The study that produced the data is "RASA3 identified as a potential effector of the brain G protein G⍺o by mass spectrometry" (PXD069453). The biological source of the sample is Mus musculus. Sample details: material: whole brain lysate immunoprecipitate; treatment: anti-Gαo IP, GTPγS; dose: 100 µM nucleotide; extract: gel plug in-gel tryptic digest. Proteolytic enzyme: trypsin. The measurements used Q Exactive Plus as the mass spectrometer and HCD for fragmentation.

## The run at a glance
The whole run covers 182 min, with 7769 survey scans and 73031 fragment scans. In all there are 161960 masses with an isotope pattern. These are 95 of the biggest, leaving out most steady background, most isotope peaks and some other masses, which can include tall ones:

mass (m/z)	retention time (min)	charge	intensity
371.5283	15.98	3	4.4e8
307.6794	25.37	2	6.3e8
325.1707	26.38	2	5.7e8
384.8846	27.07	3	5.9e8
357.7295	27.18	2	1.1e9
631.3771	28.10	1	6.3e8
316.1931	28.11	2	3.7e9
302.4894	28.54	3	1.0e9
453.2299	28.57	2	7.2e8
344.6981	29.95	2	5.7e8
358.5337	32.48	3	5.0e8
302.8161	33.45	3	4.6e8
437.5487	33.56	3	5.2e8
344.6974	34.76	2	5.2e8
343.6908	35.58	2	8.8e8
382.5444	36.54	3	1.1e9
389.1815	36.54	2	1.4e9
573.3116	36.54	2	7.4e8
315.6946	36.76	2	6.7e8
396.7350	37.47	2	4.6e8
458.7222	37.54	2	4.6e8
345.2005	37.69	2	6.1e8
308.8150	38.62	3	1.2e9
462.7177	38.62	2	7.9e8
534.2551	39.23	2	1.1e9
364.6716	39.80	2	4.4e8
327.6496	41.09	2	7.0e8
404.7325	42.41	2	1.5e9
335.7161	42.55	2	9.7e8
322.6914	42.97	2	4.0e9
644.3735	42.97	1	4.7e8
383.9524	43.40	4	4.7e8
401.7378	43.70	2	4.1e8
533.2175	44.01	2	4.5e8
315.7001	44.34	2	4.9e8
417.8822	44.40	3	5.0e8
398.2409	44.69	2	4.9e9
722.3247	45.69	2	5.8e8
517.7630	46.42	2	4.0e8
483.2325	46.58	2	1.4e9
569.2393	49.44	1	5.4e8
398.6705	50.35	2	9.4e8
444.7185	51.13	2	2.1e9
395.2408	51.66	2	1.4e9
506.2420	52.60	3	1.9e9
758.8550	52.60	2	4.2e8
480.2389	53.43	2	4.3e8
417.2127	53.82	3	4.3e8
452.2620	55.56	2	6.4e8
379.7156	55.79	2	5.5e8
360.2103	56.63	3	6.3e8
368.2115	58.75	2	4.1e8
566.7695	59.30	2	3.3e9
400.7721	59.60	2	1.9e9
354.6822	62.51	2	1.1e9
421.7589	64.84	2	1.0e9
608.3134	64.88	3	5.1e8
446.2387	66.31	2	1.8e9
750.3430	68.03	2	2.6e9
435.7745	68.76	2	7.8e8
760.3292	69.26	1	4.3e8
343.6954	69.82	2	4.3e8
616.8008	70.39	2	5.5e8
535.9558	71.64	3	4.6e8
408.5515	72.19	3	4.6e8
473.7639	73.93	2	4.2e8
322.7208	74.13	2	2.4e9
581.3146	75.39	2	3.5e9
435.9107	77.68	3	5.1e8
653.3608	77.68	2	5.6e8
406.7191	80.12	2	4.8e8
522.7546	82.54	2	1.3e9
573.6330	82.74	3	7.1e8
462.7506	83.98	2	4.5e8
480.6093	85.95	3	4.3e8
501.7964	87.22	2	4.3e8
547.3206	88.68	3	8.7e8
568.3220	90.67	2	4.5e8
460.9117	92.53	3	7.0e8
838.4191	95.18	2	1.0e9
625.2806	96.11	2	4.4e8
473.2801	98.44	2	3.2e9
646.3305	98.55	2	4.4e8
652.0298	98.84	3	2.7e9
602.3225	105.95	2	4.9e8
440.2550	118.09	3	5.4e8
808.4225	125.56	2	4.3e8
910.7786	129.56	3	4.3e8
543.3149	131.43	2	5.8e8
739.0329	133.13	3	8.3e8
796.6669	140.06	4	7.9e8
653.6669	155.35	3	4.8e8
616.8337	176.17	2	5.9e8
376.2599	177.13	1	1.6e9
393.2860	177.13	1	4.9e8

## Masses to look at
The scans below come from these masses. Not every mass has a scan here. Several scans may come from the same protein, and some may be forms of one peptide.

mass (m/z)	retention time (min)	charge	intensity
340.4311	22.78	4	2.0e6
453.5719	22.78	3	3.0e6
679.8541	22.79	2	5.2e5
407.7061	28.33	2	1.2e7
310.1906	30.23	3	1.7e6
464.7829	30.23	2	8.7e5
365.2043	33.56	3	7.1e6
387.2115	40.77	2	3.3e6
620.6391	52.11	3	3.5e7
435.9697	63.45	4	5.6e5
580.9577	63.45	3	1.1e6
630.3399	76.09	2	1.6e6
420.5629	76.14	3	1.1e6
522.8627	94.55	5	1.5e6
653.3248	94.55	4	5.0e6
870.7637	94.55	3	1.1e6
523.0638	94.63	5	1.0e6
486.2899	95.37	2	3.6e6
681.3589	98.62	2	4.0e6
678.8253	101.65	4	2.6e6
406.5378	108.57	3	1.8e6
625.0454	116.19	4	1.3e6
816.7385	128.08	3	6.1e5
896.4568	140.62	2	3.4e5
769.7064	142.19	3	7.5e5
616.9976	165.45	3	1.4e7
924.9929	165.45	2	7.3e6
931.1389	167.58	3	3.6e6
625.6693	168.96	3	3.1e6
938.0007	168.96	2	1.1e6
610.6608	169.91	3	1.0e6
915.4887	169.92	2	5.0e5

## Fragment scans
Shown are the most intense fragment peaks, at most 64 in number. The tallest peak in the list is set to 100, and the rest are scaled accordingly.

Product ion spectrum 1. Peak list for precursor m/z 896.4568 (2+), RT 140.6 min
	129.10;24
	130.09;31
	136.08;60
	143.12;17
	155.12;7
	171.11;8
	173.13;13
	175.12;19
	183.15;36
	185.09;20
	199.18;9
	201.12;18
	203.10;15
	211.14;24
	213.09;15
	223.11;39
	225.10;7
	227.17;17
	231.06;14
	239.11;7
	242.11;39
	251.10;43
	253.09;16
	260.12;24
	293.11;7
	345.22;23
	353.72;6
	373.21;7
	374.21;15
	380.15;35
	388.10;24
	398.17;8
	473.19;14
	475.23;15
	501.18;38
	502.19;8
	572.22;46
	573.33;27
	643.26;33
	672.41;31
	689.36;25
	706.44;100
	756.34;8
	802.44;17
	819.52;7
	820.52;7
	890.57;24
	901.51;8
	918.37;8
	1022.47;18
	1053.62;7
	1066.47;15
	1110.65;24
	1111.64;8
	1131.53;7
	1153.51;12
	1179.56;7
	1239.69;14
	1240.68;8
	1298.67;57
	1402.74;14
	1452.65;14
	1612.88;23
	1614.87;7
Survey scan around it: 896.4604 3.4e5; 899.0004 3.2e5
Possible identities:
1. ILIGELMTSASDEDLGK	very likely
Peak identities: 1022.47 y10; 1153.51 y11; 1452.65 y14; 227.17 b2; 129.10 y1-H2O; 130.09 y1-NH3; 199.18 a2

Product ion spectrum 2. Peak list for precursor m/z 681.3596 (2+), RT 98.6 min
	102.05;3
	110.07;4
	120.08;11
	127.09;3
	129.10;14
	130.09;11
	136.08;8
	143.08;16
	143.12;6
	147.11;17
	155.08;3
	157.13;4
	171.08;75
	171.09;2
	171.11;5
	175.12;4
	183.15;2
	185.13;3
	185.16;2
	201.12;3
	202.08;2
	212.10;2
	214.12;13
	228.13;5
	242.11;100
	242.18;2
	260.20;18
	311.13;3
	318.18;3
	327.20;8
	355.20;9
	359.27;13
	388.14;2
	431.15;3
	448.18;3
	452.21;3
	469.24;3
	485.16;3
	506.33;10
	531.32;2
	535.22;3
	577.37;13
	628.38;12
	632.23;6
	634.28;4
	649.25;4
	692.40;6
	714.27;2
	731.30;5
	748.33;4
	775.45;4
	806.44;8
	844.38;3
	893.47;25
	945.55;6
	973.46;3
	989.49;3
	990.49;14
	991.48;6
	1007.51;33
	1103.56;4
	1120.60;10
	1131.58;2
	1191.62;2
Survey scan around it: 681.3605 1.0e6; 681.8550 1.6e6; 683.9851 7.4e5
Possible identities:
1. (+42.01)-AGALNSNDAFVLK	very likely
Peak identities: 147.11 y1; 260.20 y2; 359.27 y3; 506.33 y4; 577.37 y5; 692.40 y6; 806.44 y7; 893.47 y8; 1007.51 y9; 1120.60 y10; 1191.62 y11; 171.08 b2; 242.11 b3; 355.20 b4; 469.24 b5; 129.10 y1-H2O; 130.09 y1-NH3; 242.18 y2-H2O; 990.49 y9-NH3; 1103.56 y10-NH3; 452.21 b5-NH3; 143.08 a2; 214.12 a3; 327.20 a4; 157.13 AL-CO internal; 185.13 AL internal; 202.08 NS internal; 228.13 LN internal; 318.18 AFV internal; 388.14 SNDA internal; 431.15 NSND internal; 448.18 NDAF internal; 120.08 imm(F)

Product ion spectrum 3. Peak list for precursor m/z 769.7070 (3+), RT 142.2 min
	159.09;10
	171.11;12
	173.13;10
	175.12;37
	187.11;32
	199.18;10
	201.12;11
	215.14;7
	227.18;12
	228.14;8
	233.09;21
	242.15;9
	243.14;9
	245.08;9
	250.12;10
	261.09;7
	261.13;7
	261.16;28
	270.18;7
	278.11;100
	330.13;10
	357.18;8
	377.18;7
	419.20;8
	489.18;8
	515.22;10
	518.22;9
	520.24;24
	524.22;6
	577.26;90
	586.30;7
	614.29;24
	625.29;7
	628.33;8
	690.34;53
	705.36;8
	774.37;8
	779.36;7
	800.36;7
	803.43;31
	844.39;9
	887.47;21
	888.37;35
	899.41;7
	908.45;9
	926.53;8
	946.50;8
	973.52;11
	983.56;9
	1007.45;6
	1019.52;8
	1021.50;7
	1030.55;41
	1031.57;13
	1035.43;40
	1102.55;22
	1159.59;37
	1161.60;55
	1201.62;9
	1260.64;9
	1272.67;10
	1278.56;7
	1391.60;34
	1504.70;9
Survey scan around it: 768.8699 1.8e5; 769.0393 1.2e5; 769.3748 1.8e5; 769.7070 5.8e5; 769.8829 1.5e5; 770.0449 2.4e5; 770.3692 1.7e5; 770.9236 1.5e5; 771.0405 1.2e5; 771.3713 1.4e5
Possible identities:
1. RDENVC(+57.02)NFLEGGLLIGGSDNK	near certain
Peak identities: 261.16 y2; 520.24 y5; 577.26 y6; 690.34 y7; 803.43 y8; 973.52 y10; 1030.55 y11; 1159.59 y12; 1272.67 y13; 515.22 b4; 614.29 b5; 888.37 b7; 1035.43 b8; 518.22 b8^2; 1391.60 b12; 1504.70 b13; 628.33 y13-NH3^2; 171.11 GL internal; 199.18 LL-CO internal; 215.14 LE-CO internal; 227.18 LL internal; 228.14 GGL internal; 243.14 LE internal; 245.08 DE internal; 357.18 LEGG internal

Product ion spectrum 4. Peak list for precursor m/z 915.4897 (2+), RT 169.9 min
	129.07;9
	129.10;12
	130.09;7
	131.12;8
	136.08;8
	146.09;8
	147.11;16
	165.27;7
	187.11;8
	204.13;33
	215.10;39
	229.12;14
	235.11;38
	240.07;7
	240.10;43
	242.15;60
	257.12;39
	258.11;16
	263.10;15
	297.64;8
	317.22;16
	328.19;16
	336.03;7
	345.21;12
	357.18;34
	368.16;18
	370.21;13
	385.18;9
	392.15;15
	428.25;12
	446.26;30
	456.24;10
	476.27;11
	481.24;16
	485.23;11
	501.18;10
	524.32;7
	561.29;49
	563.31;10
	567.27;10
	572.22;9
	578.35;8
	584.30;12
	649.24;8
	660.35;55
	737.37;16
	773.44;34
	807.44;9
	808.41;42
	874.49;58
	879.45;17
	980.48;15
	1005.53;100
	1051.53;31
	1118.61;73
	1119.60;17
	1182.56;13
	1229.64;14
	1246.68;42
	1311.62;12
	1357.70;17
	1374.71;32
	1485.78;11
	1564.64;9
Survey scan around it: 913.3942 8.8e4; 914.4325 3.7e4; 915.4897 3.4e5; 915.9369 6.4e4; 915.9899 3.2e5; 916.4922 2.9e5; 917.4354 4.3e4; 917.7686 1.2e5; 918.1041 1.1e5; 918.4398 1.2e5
Possible identities:
1. VDLQQQIMTIVDELGK	near certain
Peak identities: 147.11 y1; 204.13 y2; 317.22 y3; 446.26 y4; 561.29 y5; 660.35 y6; 773.44 y7; 874.49 y8; 1005.53 y9; 1118.61 y10; 1246.68 y11; 1374.71 y12; 215.10 b2; 328.19 b3; 456.24 b4; 584.30 b5; 129.10 y1-H2O; 130.09 y1-NH3; 428.25 y4-H2O; 1229.64 y11-NH3; 1357.70 y12-NH3; 1485.78 y13-NH3; 567.27 b5-NH3; 807.44 b7-H2O; 808.41 b7-NH3; 187.11 a2; 229.12 DL internal; 242.15 LQ internal; 257.12 QQ internal; 357.18 DLQ internal; 370.21 LQQ internal; 485.23 DLQQ internal

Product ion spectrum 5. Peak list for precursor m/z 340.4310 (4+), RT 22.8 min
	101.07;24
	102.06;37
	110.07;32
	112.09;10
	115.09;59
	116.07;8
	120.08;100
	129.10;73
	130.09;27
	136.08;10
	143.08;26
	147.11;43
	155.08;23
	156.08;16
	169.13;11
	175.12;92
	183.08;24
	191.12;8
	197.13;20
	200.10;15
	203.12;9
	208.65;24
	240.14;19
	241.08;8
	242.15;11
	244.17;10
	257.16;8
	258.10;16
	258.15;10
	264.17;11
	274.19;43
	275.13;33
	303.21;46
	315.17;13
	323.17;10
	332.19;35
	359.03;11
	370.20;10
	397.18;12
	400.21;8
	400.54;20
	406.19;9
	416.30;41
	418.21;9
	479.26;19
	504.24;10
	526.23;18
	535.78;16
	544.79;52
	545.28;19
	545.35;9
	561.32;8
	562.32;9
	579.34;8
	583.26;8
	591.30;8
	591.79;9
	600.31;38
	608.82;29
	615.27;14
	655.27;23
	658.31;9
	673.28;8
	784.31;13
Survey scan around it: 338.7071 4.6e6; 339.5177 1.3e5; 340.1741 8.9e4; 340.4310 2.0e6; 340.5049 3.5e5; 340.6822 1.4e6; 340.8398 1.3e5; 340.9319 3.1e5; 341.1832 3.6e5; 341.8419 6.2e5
Possible identities:
1. AAQEREEELKR	near certain
Peak identities: 175.12 y1; 303.21 y2; 416.30 y3; 208.65 y3^2; 544.79 y8^2; 608.82 y9^2; 143.08 b2; 264.17 y4-H2O^2; 535.78 y8-H2O^2; 600.31 y9-NH3^2; 115.09 a2; 101.07 imm(Q); 102.06 imm(E); 112.09 imm(R-NH3)

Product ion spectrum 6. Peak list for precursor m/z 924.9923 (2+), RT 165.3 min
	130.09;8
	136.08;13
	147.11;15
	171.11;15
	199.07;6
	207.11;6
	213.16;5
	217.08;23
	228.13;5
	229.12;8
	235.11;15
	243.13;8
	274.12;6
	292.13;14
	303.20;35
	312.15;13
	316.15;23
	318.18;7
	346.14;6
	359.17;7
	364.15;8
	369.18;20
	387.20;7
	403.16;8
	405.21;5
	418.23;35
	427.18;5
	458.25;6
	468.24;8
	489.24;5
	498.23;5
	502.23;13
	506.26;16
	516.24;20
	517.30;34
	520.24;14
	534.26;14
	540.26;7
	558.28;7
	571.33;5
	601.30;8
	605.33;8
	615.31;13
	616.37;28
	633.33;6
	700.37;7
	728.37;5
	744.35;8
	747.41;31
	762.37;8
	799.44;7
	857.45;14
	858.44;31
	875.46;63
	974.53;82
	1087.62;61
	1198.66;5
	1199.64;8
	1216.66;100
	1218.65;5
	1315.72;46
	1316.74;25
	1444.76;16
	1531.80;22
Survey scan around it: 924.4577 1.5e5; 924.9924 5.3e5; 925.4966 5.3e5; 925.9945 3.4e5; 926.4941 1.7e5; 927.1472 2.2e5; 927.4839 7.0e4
Possible identities:
1. LGFSEVELVQMVVDGVK	near certain
Peak identities: 147.11 y1; 303.20 y3; 418.23 y4; 517.30 y5; 616.37 y6; 747.41 y7; 1087.62 y10; 1216.66 y11; 1315.72 y12; 1444.76 y13; 1531.80 y14; 171.11 b2; 318.18 b3; 405.21 b4; 534.26 b5; 633.33 b6; 762.37 b7; 875.46 b8; 974.53 b9; 130.09 y1-NH3; 858.44 y8-NH3; 1198.66 y11-H2O; 1199.64 y11-NH3; 387.20 b4-H2O; 516.24 b5-H2O; 615.31 b6-H2O; 744.35 b7-H2O; 506.26 a5; 605.33 a6; 199.07 SE-H2O internal; 207.11 FS-CO internal; 213.16 LV internal; 217.08 SE internal; 228.13 VQ internal; 229.12 EV internal; 235.11 FS internal; 243.13 EL internal; 274.12 GFS-H2O internal; 292.13 GFS internal; 316.15 SEV internal; 346.14 FSE-H2O internal; 359.17 VQM internal; 364.15 FSE internal; 458.25 VQMV internal

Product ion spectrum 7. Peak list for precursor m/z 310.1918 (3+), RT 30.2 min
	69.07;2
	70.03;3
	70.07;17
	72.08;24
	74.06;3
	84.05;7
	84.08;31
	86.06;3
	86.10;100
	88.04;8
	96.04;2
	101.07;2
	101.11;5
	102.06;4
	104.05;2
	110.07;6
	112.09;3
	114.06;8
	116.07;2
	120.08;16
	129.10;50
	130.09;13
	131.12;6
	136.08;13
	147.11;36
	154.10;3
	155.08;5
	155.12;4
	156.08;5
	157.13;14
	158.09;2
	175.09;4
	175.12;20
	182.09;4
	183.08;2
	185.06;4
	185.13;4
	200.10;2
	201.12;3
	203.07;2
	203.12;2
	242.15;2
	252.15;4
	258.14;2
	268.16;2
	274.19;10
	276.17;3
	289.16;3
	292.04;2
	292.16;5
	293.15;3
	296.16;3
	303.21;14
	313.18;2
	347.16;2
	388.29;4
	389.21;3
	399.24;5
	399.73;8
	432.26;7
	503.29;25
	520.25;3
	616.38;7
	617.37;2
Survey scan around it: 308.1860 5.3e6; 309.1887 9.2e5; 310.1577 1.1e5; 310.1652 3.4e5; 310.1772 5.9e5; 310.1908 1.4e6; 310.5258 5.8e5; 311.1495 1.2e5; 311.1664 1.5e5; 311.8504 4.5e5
Possible identities:
1. LQAIAEKR	near certain
Peak identities: 175.12 y1; 303.21 y2; 432.26 y3; 503.29 y4; 252.15 y4^2; 616.38 y5; 242.15 b2; 313.18 b3; 158.09 y1-NH3; 399.24 y7-H2O^2; 399.73 y7-NH3^2; 296.16 b3-NH3; 84.05 imm(E-H2O); 84.08 imm(K-NH3); 86.10 imm(L/I); 101.07 imm(Q); 101.11 imm(K); 102.06 imm(E); 112.09 imm(R-NH3)

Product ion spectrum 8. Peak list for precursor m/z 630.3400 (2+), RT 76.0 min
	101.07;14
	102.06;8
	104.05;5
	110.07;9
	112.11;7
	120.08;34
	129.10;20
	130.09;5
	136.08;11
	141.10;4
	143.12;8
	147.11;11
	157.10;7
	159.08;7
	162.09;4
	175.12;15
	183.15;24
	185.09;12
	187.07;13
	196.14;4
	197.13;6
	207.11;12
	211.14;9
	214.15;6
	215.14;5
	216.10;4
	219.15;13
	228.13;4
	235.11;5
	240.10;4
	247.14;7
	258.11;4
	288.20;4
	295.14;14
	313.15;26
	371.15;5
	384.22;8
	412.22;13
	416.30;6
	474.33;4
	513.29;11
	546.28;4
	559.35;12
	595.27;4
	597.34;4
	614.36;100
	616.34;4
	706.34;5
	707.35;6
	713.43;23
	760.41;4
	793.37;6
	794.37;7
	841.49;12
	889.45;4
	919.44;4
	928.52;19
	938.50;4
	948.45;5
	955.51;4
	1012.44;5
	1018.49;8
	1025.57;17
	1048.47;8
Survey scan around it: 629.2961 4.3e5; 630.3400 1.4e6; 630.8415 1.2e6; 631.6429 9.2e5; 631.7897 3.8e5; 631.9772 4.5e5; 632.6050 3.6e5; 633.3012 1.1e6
Possible identities:
1. FSPSQVPIQTR	near certain
Peak identities: 175.12 y1; 614.36 y5; 713.43 y6; 841.49 y7; 928.52 y8; 1025.57 y9; 513.29 y9^2; 235.11 b2; 597.34 y5-NH3; 207.11 a2; 295.14 PSQ-H2O internal; 313.15 PSQ internal; 412.22 PSQV internal; 101.07 imm(Q); 120.08 imm(F)

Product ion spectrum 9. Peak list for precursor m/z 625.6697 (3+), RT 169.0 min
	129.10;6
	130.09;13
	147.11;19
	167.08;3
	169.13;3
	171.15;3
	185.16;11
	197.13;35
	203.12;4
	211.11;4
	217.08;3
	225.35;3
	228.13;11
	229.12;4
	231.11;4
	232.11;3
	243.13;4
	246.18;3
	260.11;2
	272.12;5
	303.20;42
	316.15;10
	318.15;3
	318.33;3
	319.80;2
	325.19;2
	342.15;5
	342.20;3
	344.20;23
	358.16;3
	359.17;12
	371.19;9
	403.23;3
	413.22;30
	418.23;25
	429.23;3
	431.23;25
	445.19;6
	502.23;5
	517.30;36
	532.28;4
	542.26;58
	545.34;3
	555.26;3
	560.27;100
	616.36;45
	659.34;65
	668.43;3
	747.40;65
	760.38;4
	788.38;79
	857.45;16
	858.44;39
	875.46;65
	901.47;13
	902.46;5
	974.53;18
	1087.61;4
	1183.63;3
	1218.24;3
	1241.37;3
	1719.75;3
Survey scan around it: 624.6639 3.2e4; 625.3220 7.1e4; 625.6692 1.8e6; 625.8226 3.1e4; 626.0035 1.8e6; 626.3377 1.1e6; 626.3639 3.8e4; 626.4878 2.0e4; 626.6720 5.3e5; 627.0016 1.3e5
Relative to scan 6, this peptide measures about 26.02 Da heavier. The peaks in common include that scan's y1, y3, y4, y5, y6, y7 and y10. Shifted by that mass: that scan's b2 to 197.13, b3 to 344.20, b4 to 431.23, b5 to 560.27, b6 to 659.34.
Possible identities:
1. (+26.02)-LGFSEVELVQMVVDGVK	very likely
Peak identities: 147.11 y1; 246.18 y2; 303.20 y3; 418.23 y4; 517.30 y5; 616.36 y6; 747.40 y7; 875.46 y8; 974.53 y9; 1087.61 y10; 197.13 b2; 344.20 b3; 431.23 b4; 560.27 b5; 659.34 b6; 788.38 b7; 901.47 b8; 129.10 y1-H2O; 130.09 y1-NH3; 857.45 y8-H2O; 858.44 y8-NH3; 429.23 y8-H2O^2; 413.22 b4-H2O; 542.26 b5-H2O; 169.13 a2; 403.23 a4; 532.28 a5; 760.38 a7; 203.12 MV-CO internal; 217.08 SE internal; 228.13 VQ internal; 229.12 EV internal; 231.11 MV internal; 232.11 QM-CO internal; 243.13 EL internal; 260.11 QM internal; 272.12 VDG internal; 316.15 SEV internal; 342.20 VEL internal; 359.17 VQM internal; 371.19 VVDG internal; 445.19 SEVE internal

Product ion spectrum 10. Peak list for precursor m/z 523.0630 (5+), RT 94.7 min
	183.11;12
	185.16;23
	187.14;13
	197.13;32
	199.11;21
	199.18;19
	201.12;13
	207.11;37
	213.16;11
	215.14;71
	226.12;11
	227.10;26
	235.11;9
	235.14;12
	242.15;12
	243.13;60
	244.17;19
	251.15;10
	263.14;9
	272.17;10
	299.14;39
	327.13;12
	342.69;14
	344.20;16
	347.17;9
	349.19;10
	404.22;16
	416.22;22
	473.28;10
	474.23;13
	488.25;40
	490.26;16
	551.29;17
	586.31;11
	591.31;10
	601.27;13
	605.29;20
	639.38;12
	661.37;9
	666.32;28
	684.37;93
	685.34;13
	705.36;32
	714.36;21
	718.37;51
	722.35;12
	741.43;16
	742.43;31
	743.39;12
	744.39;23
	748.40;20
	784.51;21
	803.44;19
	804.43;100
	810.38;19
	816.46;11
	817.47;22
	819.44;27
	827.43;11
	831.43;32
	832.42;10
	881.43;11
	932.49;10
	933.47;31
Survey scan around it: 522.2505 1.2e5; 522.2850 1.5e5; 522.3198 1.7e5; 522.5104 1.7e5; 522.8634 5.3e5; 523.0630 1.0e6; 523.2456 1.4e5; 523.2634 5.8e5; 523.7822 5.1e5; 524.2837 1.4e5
Possible identities:
1. HLDGIEHTKEDVVTEQIDFSAAR with an M+1 precursor	toss-up
Peak identities: 404.22 y4; 551.29 y5; 666.32 y6; 251.15 b2

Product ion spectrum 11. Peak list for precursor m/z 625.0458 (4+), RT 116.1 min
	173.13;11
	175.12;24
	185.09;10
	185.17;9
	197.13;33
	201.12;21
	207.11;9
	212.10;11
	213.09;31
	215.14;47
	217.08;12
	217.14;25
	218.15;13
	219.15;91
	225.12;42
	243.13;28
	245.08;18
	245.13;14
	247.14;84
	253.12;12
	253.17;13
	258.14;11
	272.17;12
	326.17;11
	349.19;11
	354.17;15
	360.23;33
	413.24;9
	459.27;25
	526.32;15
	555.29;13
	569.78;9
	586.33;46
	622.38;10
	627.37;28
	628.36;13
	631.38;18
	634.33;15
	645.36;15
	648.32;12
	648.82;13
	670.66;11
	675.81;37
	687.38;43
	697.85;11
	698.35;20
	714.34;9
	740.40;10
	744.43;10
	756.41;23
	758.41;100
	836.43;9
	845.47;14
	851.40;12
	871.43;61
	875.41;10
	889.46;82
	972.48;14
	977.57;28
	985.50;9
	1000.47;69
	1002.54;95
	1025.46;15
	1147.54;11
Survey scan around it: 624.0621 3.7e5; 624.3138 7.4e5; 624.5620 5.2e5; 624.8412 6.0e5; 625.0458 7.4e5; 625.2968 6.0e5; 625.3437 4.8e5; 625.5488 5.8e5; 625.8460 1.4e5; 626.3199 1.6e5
Possible identities:
1. (+42.01)-LRFPAEDEFPDLSSHNNHMAK	toss-up
Peak identities: 218.15 y2; 349.19 y3; 714.34 y6; 851.40 y7; 1025.46 y9; 569.78 y10^2; 675.81 y12^2; 459.27 b3; 627.37 b5; 756.41 b6; 871.43 b7; 1000.47 b8; 1147.54 b9; 201.12 y2-NH3; 972.48 a8; 326.17 PDL internal

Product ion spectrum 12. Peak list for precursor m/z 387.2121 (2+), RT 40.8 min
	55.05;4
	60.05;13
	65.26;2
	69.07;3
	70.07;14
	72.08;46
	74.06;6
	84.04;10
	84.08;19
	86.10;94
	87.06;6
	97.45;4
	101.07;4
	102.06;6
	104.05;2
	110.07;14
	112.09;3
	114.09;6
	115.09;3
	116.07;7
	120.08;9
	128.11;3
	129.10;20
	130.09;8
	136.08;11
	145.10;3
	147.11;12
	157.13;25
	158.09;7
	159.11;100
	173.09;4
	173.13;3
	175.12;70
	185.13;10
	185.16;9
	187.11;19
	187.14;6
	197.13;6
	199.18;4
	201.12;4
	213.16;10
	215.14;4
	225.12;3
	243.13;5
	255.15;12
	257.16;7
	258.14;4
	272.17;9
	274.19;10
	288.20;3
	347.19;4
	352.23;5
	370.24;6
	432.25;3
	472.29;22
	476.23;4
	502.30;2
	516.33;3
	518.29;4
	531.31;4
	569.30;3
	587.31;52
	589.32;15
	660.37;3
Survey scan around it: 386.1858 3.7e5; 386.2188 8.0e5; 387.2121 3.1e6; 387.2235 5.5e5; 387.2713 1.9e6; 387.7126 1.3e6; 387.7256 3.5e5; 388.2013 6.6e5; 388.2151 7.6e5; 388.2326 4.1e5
Possible identities:
1. SVDSLPR	very likely
Peak identities: 175.12 y1; 272.17 y2; 472.29 y4; 587.31 y5; 187.11 b2; 158.09 y1-NH3; 255.15 y2-NH3; 569.30 y5-H2O; 60.05 a1; 159.11 a2; 173.13 SL-CO internal; 201.12 SL internal; 70.07 imm(P); 72.08 imm(V); 86.10 imm(L/I); 112.09 imm(R-NH3)

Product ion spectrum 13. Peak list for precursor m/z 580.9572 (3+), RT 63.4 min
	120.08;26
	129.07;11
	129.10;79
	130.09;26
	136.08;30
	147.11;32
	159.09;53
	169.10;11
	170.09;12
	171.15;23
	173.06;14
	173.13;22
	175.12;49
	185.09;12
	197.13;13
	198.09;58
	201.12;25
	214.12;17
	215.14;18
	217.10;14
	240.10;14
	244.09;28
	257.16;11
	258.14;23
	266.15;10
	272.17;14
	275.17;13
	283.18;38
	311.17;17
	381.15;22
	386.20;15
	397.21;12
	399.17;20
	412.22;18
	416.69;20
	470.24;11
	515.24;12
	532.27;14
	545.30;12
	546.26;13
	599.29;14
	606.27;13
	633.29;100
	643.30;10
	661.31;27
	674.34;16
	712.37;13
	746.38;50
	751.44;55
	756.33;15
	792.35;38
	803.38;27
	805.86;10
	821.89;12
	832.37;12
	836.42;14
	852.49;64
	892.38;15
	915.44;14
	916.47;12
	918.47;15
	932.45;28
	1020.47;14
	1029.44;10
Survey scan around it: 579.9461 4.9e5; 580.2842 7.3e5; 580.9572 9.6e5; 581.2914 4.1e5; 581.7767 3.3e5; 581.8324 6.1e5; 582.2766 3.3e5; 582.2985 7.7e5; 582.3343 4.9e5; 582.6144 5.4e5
Possible identities:
1. VNEHLKDIMEQEQK	near certain
Peak identities: 147.11 y1; 275.17 y2; 532.27 y4; 661.31 y5; 792.35 y6; 1020.47 y8; 214.12 b2; 836.42 b7; 129.10 y1-H2O; 130.09 y1-NH3; 257.16 y2-H2O; 258.14 y2-NH3; 386.20 y3-H2O; 515.24 y4-NH3; 643.30 y5-H2O

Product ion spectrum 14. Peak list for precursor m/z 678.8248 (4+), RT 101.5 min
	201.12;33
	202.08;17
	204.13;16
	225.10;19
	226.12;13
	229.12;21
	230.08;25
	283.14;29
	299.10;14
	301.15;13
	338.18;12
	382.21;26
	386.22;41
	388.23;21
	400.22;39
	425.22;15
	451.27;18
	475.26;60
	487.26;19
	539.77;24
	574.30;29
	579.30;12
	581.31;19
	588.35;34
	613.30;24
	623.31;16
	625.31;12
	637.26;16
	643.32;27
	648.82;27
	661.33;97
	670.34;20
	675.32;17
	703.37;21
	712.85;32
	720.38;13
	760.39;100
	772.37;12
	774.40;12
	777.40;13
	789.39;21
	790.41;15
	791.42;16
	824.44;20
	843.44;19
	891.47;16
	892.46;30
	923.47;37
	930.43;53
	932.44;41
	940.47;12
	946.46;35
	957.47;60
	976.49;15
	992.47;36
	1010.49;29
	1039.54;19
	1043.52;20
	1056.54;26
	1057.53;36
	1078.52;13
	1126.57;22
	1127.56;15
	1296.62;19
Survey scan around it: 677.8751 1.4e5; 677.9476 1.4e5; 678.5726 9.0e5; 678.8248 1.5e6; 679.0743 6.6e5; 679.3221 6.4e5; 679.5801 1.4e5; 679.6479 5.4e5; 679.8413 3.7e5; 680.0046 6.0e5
Possible identities:
1. TSVHGVSFDISFDKEDSAQSSTPNR with an M+1 precursor	very likely
Peak identities: 386.22 y3; 487.26 y4; 574.30 y5; 661.33 y6; 789.39 y7; 425.22 b4; 581.31 b6; 930.43 b9; 1043.52 b10; 643.32 y6-H2O

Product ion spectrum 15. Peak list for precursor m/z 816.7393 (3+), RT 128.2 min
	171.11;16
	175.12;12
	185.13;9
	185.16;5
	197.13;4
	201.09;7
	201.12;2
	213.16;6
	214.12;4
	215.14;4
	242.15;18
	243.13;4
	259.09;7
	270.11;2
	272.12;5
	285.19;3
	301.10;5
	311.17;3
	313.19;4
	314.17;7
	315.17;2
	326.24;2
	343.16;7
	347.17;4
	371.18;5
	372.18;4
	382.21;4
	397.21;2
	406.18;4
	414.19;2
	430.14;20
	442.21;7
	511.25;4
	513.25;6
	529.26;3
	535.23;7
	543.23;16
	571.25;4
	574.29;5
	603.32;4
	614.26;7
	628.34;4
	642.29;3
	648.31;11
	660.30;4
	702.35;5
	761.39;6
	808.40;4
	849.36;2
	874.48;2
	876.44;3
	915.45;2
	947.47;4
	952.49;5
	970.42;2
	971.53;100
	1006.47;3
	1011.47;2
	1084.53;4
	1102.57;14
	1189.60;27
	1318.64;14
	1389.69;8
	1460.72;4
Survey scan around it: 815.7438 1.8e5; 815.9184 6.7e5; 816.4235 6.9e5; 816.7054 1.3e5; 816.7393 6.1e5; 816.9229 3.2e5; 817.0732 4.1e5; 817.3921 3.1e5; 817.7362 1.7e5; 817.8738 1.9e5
Possible identities: no reliable match

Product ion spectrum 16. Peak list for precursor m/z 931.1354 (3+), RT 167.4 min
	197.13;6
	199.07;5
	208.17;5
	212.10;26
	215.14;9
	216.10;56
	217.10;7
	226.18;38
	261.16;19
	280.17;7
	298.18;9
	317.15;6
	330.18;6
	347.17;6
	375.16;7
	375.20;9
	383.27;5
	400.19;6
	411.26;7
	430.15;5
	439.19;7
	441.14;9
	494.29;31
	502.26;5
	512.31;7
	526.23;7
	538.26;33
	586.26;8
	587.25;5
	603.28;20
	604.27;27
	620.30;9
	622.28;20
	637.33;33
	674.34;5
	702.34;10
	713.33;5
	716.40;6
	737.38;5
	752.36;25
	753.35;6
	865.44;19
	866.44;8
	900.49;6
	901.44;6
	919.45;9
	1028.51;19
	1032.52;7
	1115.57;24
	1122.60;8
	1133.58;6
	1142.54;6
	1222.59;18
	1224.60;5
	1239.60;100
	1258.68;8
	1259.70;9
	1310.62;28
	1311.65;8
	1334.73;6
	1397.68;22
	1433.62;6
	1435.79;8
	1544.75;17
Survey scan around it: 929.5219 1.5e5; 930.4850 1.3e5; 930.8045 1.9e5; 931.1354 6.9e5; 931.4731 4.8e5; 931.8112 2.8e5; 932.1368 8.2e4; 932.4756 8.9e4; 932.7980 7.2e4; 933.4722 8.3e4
Possible identities: unidentified

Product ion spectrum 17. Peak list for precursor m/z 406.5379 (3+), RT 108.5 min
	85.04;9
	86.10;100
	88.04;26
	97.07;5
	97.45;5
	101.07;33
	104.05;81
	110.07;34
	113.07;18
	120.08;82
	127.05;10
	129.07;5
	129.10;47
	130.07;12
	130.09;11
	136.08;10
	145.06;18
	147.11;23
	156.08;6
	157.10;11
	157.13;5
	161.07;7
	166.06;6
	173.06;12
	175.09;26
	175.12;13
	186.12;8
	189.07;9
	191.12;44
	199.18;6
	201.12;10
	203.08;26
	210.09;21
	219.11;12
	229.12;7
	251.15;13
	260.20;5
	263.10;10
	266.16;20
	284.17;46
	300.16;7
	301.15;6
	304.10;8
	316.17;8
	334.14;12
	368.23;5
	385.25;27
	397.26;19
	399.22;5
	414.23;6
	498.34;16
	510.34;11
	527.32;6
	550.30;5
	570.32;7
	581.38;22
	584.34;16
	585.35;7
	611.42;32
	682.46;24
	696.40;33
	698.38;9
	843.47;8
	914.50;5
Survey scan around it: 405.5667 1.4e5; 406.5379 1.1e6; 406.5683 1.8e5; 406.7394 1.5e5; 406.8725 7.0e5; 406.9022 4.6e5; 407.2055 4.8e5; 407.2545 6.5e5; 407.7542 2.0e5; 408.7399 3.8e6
Possible identities: no peptide assigned

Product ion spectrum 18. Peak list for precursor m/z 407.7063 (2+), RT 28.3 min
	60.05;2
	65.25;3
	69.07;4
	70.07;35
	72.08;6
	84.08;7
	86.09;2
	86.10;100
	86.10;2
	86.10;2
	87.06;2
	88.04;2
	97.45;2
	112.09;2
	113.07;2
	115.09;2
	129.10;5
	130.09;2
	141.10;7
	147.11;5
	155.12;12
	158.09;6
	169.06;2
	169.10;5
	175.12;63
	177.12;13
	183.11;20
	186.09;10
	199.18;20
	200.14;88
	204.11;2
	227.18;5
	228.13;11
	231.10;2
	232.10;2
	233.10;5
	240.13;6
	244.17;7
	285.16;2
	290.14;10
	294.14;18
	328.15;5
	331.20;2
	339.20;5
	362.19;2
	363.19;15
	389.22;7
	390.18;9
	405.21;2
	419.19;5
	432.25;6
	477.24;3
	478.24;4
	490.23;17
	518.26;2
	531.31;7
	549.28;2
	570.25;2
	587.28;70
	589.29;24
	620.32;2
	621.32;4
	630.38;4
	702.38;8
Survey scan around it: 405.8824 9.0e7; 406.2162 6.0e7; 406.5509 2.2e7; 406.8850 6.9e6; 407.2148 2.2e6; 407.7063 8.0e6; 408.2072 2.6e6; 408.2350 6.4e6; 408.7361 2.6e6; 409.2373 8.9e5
Possible identities:
1. NLPAEDR	near certain
Peak identities: 175.12 y1; 290.14 y2; 419.19 y3; 490.23 y4; 587.28 y5; 294.14 y5^2; 228.13 b2; 158.09 y1-NH3; 570.25 y5-NH3; 87.06 a1; 200.14 a2; 141.10 PA-CO internal; 169.10 PA internal; 70.07 imm(P); 86.10 imm(L/I); 88.04 imm(D); 112.09 imm(R-NH3)

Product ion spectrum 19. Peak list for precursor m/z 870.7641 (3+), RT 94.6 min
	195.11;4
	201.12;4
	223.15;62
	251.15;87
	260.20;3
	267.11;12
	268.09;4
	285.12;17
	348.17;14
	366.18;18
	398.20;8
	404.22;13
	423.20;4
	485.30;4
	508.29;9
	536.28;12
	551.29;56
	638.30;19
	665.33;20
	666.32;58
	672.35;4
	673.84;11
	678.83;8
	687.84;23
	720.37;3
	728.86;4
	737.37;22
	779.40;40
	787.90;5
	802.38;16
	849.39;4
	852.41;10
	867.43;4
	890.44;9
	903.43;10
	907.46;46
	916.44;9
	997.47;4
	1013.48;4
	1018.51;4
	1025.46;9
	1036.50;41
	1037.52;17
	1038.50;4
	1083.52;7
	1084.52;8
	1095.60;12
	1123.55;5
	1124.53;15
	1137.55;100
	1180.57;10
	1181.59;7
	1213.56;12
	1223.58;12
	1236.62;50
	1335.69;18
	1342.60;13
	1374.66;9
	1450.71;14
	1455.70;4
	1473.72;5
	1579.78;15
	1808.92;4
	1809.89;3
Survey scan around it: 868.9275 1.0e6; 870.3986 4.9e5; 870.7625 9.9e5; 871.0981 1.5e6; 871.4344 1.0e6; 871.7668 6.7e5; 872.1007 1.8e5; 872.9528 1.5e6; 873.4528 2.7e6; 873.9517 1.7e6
Possible identities:
1. HLDGIEHTKEDVVTEQIDFSAAR	near certain
Peak identities: 404.22 y4; 551.29 y5; 666.32 y6; 779.40 y7; 907.46 y8; 1036.50 y9; 1137.55 y10; 1236.62 y11; 1335.69 y12; 1450.71 y13; 1808.92 y16; 1180.57 y21^2; 251.15 b2; 366.18 b3; 423.20 b4; 536.28 b5; 665.33 b6; 802.38 b7; 903.43 b8; 638.30 b11^2; 1374.66 b12; 687.84 b12^2; 1473.72 b13; 737.37 b13^2; 787.90 b14^2; 852.41 b15^2; 916.44 b16^2; 890.44 y8-NH3; 348.17 b3-H2O; 678.83 b12-H2O^2; 728.86 b13-NH3^2; 223.15 a2; 508.29 a5; 201.12 VT internal; 267.11 EH internal

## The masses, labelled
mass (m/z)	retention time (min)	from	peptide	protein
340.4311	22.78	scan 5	AAQEREEELKR	Pakap
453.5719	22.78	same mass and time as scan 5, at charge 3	AAQEREEELKR	Pakap
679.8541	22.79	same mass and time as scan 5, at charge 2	AAQEREEELKR	Pakap
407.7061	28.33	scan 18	NLPAEDR	Pakap
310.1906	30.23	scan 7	LQAIAEKR	Pakap (or a close relative)
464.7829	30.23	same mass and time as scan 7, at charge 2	LQAIAEKR	Pakap (or a close relative)
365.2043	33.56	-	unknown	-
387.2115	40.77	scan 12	SVDSLPR	Camsap2
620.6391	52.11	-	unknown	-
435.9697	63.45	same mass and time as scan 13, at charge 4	VNEHLKDIMEQEQK	Camsap2
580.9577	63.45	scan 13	VNEHLKDIMEQEQK	Camsap2
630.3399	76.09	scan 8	FSPSQVPIQTR	Camsap2
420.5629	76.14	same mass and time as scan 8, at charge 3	FSPSQVPIQTR	Camsap2
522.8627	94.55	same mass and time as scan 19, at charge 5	HLDGIEHTKEDVVTEQIDFSAAR	Pakap
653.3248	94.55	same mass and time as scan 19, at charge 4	HLDGIEHTKEDVVTEQIDFSAAR	Pakap
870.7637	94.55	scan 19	HLDGIEHTKEDVVTEQIDFSAAR	Pakap
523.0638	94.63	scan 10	HLDGIEHTKEDVVTEQIDFSAAR with an M+1 precursor (uncertain)	Pakap, if the peptide is right
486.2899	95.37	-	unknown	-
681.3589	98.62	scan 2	(+42.01)-AGALNSNDAFVLK	GSN of Bos taurus, a contaminant
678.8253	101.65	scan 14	TSVHGVSFDISFDKEDSAQSSTPNR with an M+1 precursor	Camsap2
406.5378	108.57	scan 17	unknown	-
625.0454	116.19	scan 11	(+42.01)-LRFPAEDEFPDLSSHNNHMAK (only a guess)	Ckb, if the peptide is right
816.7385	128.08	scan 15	unknown	-
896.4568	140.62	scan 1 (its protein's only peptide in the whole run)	ILIGELMTSASDEDLGK	Dennd5b (rests on one peptide)
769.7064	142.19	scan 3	RDENVC(+57.02)NFLEGGLLIGGSDNK	Ap3s1
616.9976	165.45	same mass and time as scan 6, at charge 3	LGFSEVELVQMVVDGVK	Ckb
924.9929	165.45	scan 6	LGFSEVELVQMVVDGVK	Ckb
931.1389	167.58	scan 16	unknown	-
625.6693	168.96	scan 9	(+26.02)-LGFSEVELVQMVVDGVK	Ckb
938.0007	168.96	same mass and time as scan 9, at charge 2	(+26.02)-LGFSEVELVQMVVDGVK	Ckb
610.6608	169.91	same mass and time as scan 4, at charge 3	VDLQQQIMTIVDELGK	Atat1
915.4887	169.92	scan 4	VDLQQQIMTIVDELGK	Atat1

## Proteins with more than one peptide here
- Scans 5, 7, 18 and 19: 4 peptides of PALM2-AKAP2 fusion protein (Pakap, O54931). These scans cover residues 11-18, 522-544, 859-865 and 944-954 of its 1089 residues. 1 of the peptides could also come from a close relative. Scan 10 may belong here too.
- Scans 8, 12, 13 and 14: 4 peptides of Calmodulin-regulated spectrin-associated protein 2 (Camsap2, Q8C1B1). These scans cover residues 188-201, 408-432, 981-987 and 991-1001 of its 1461 residues.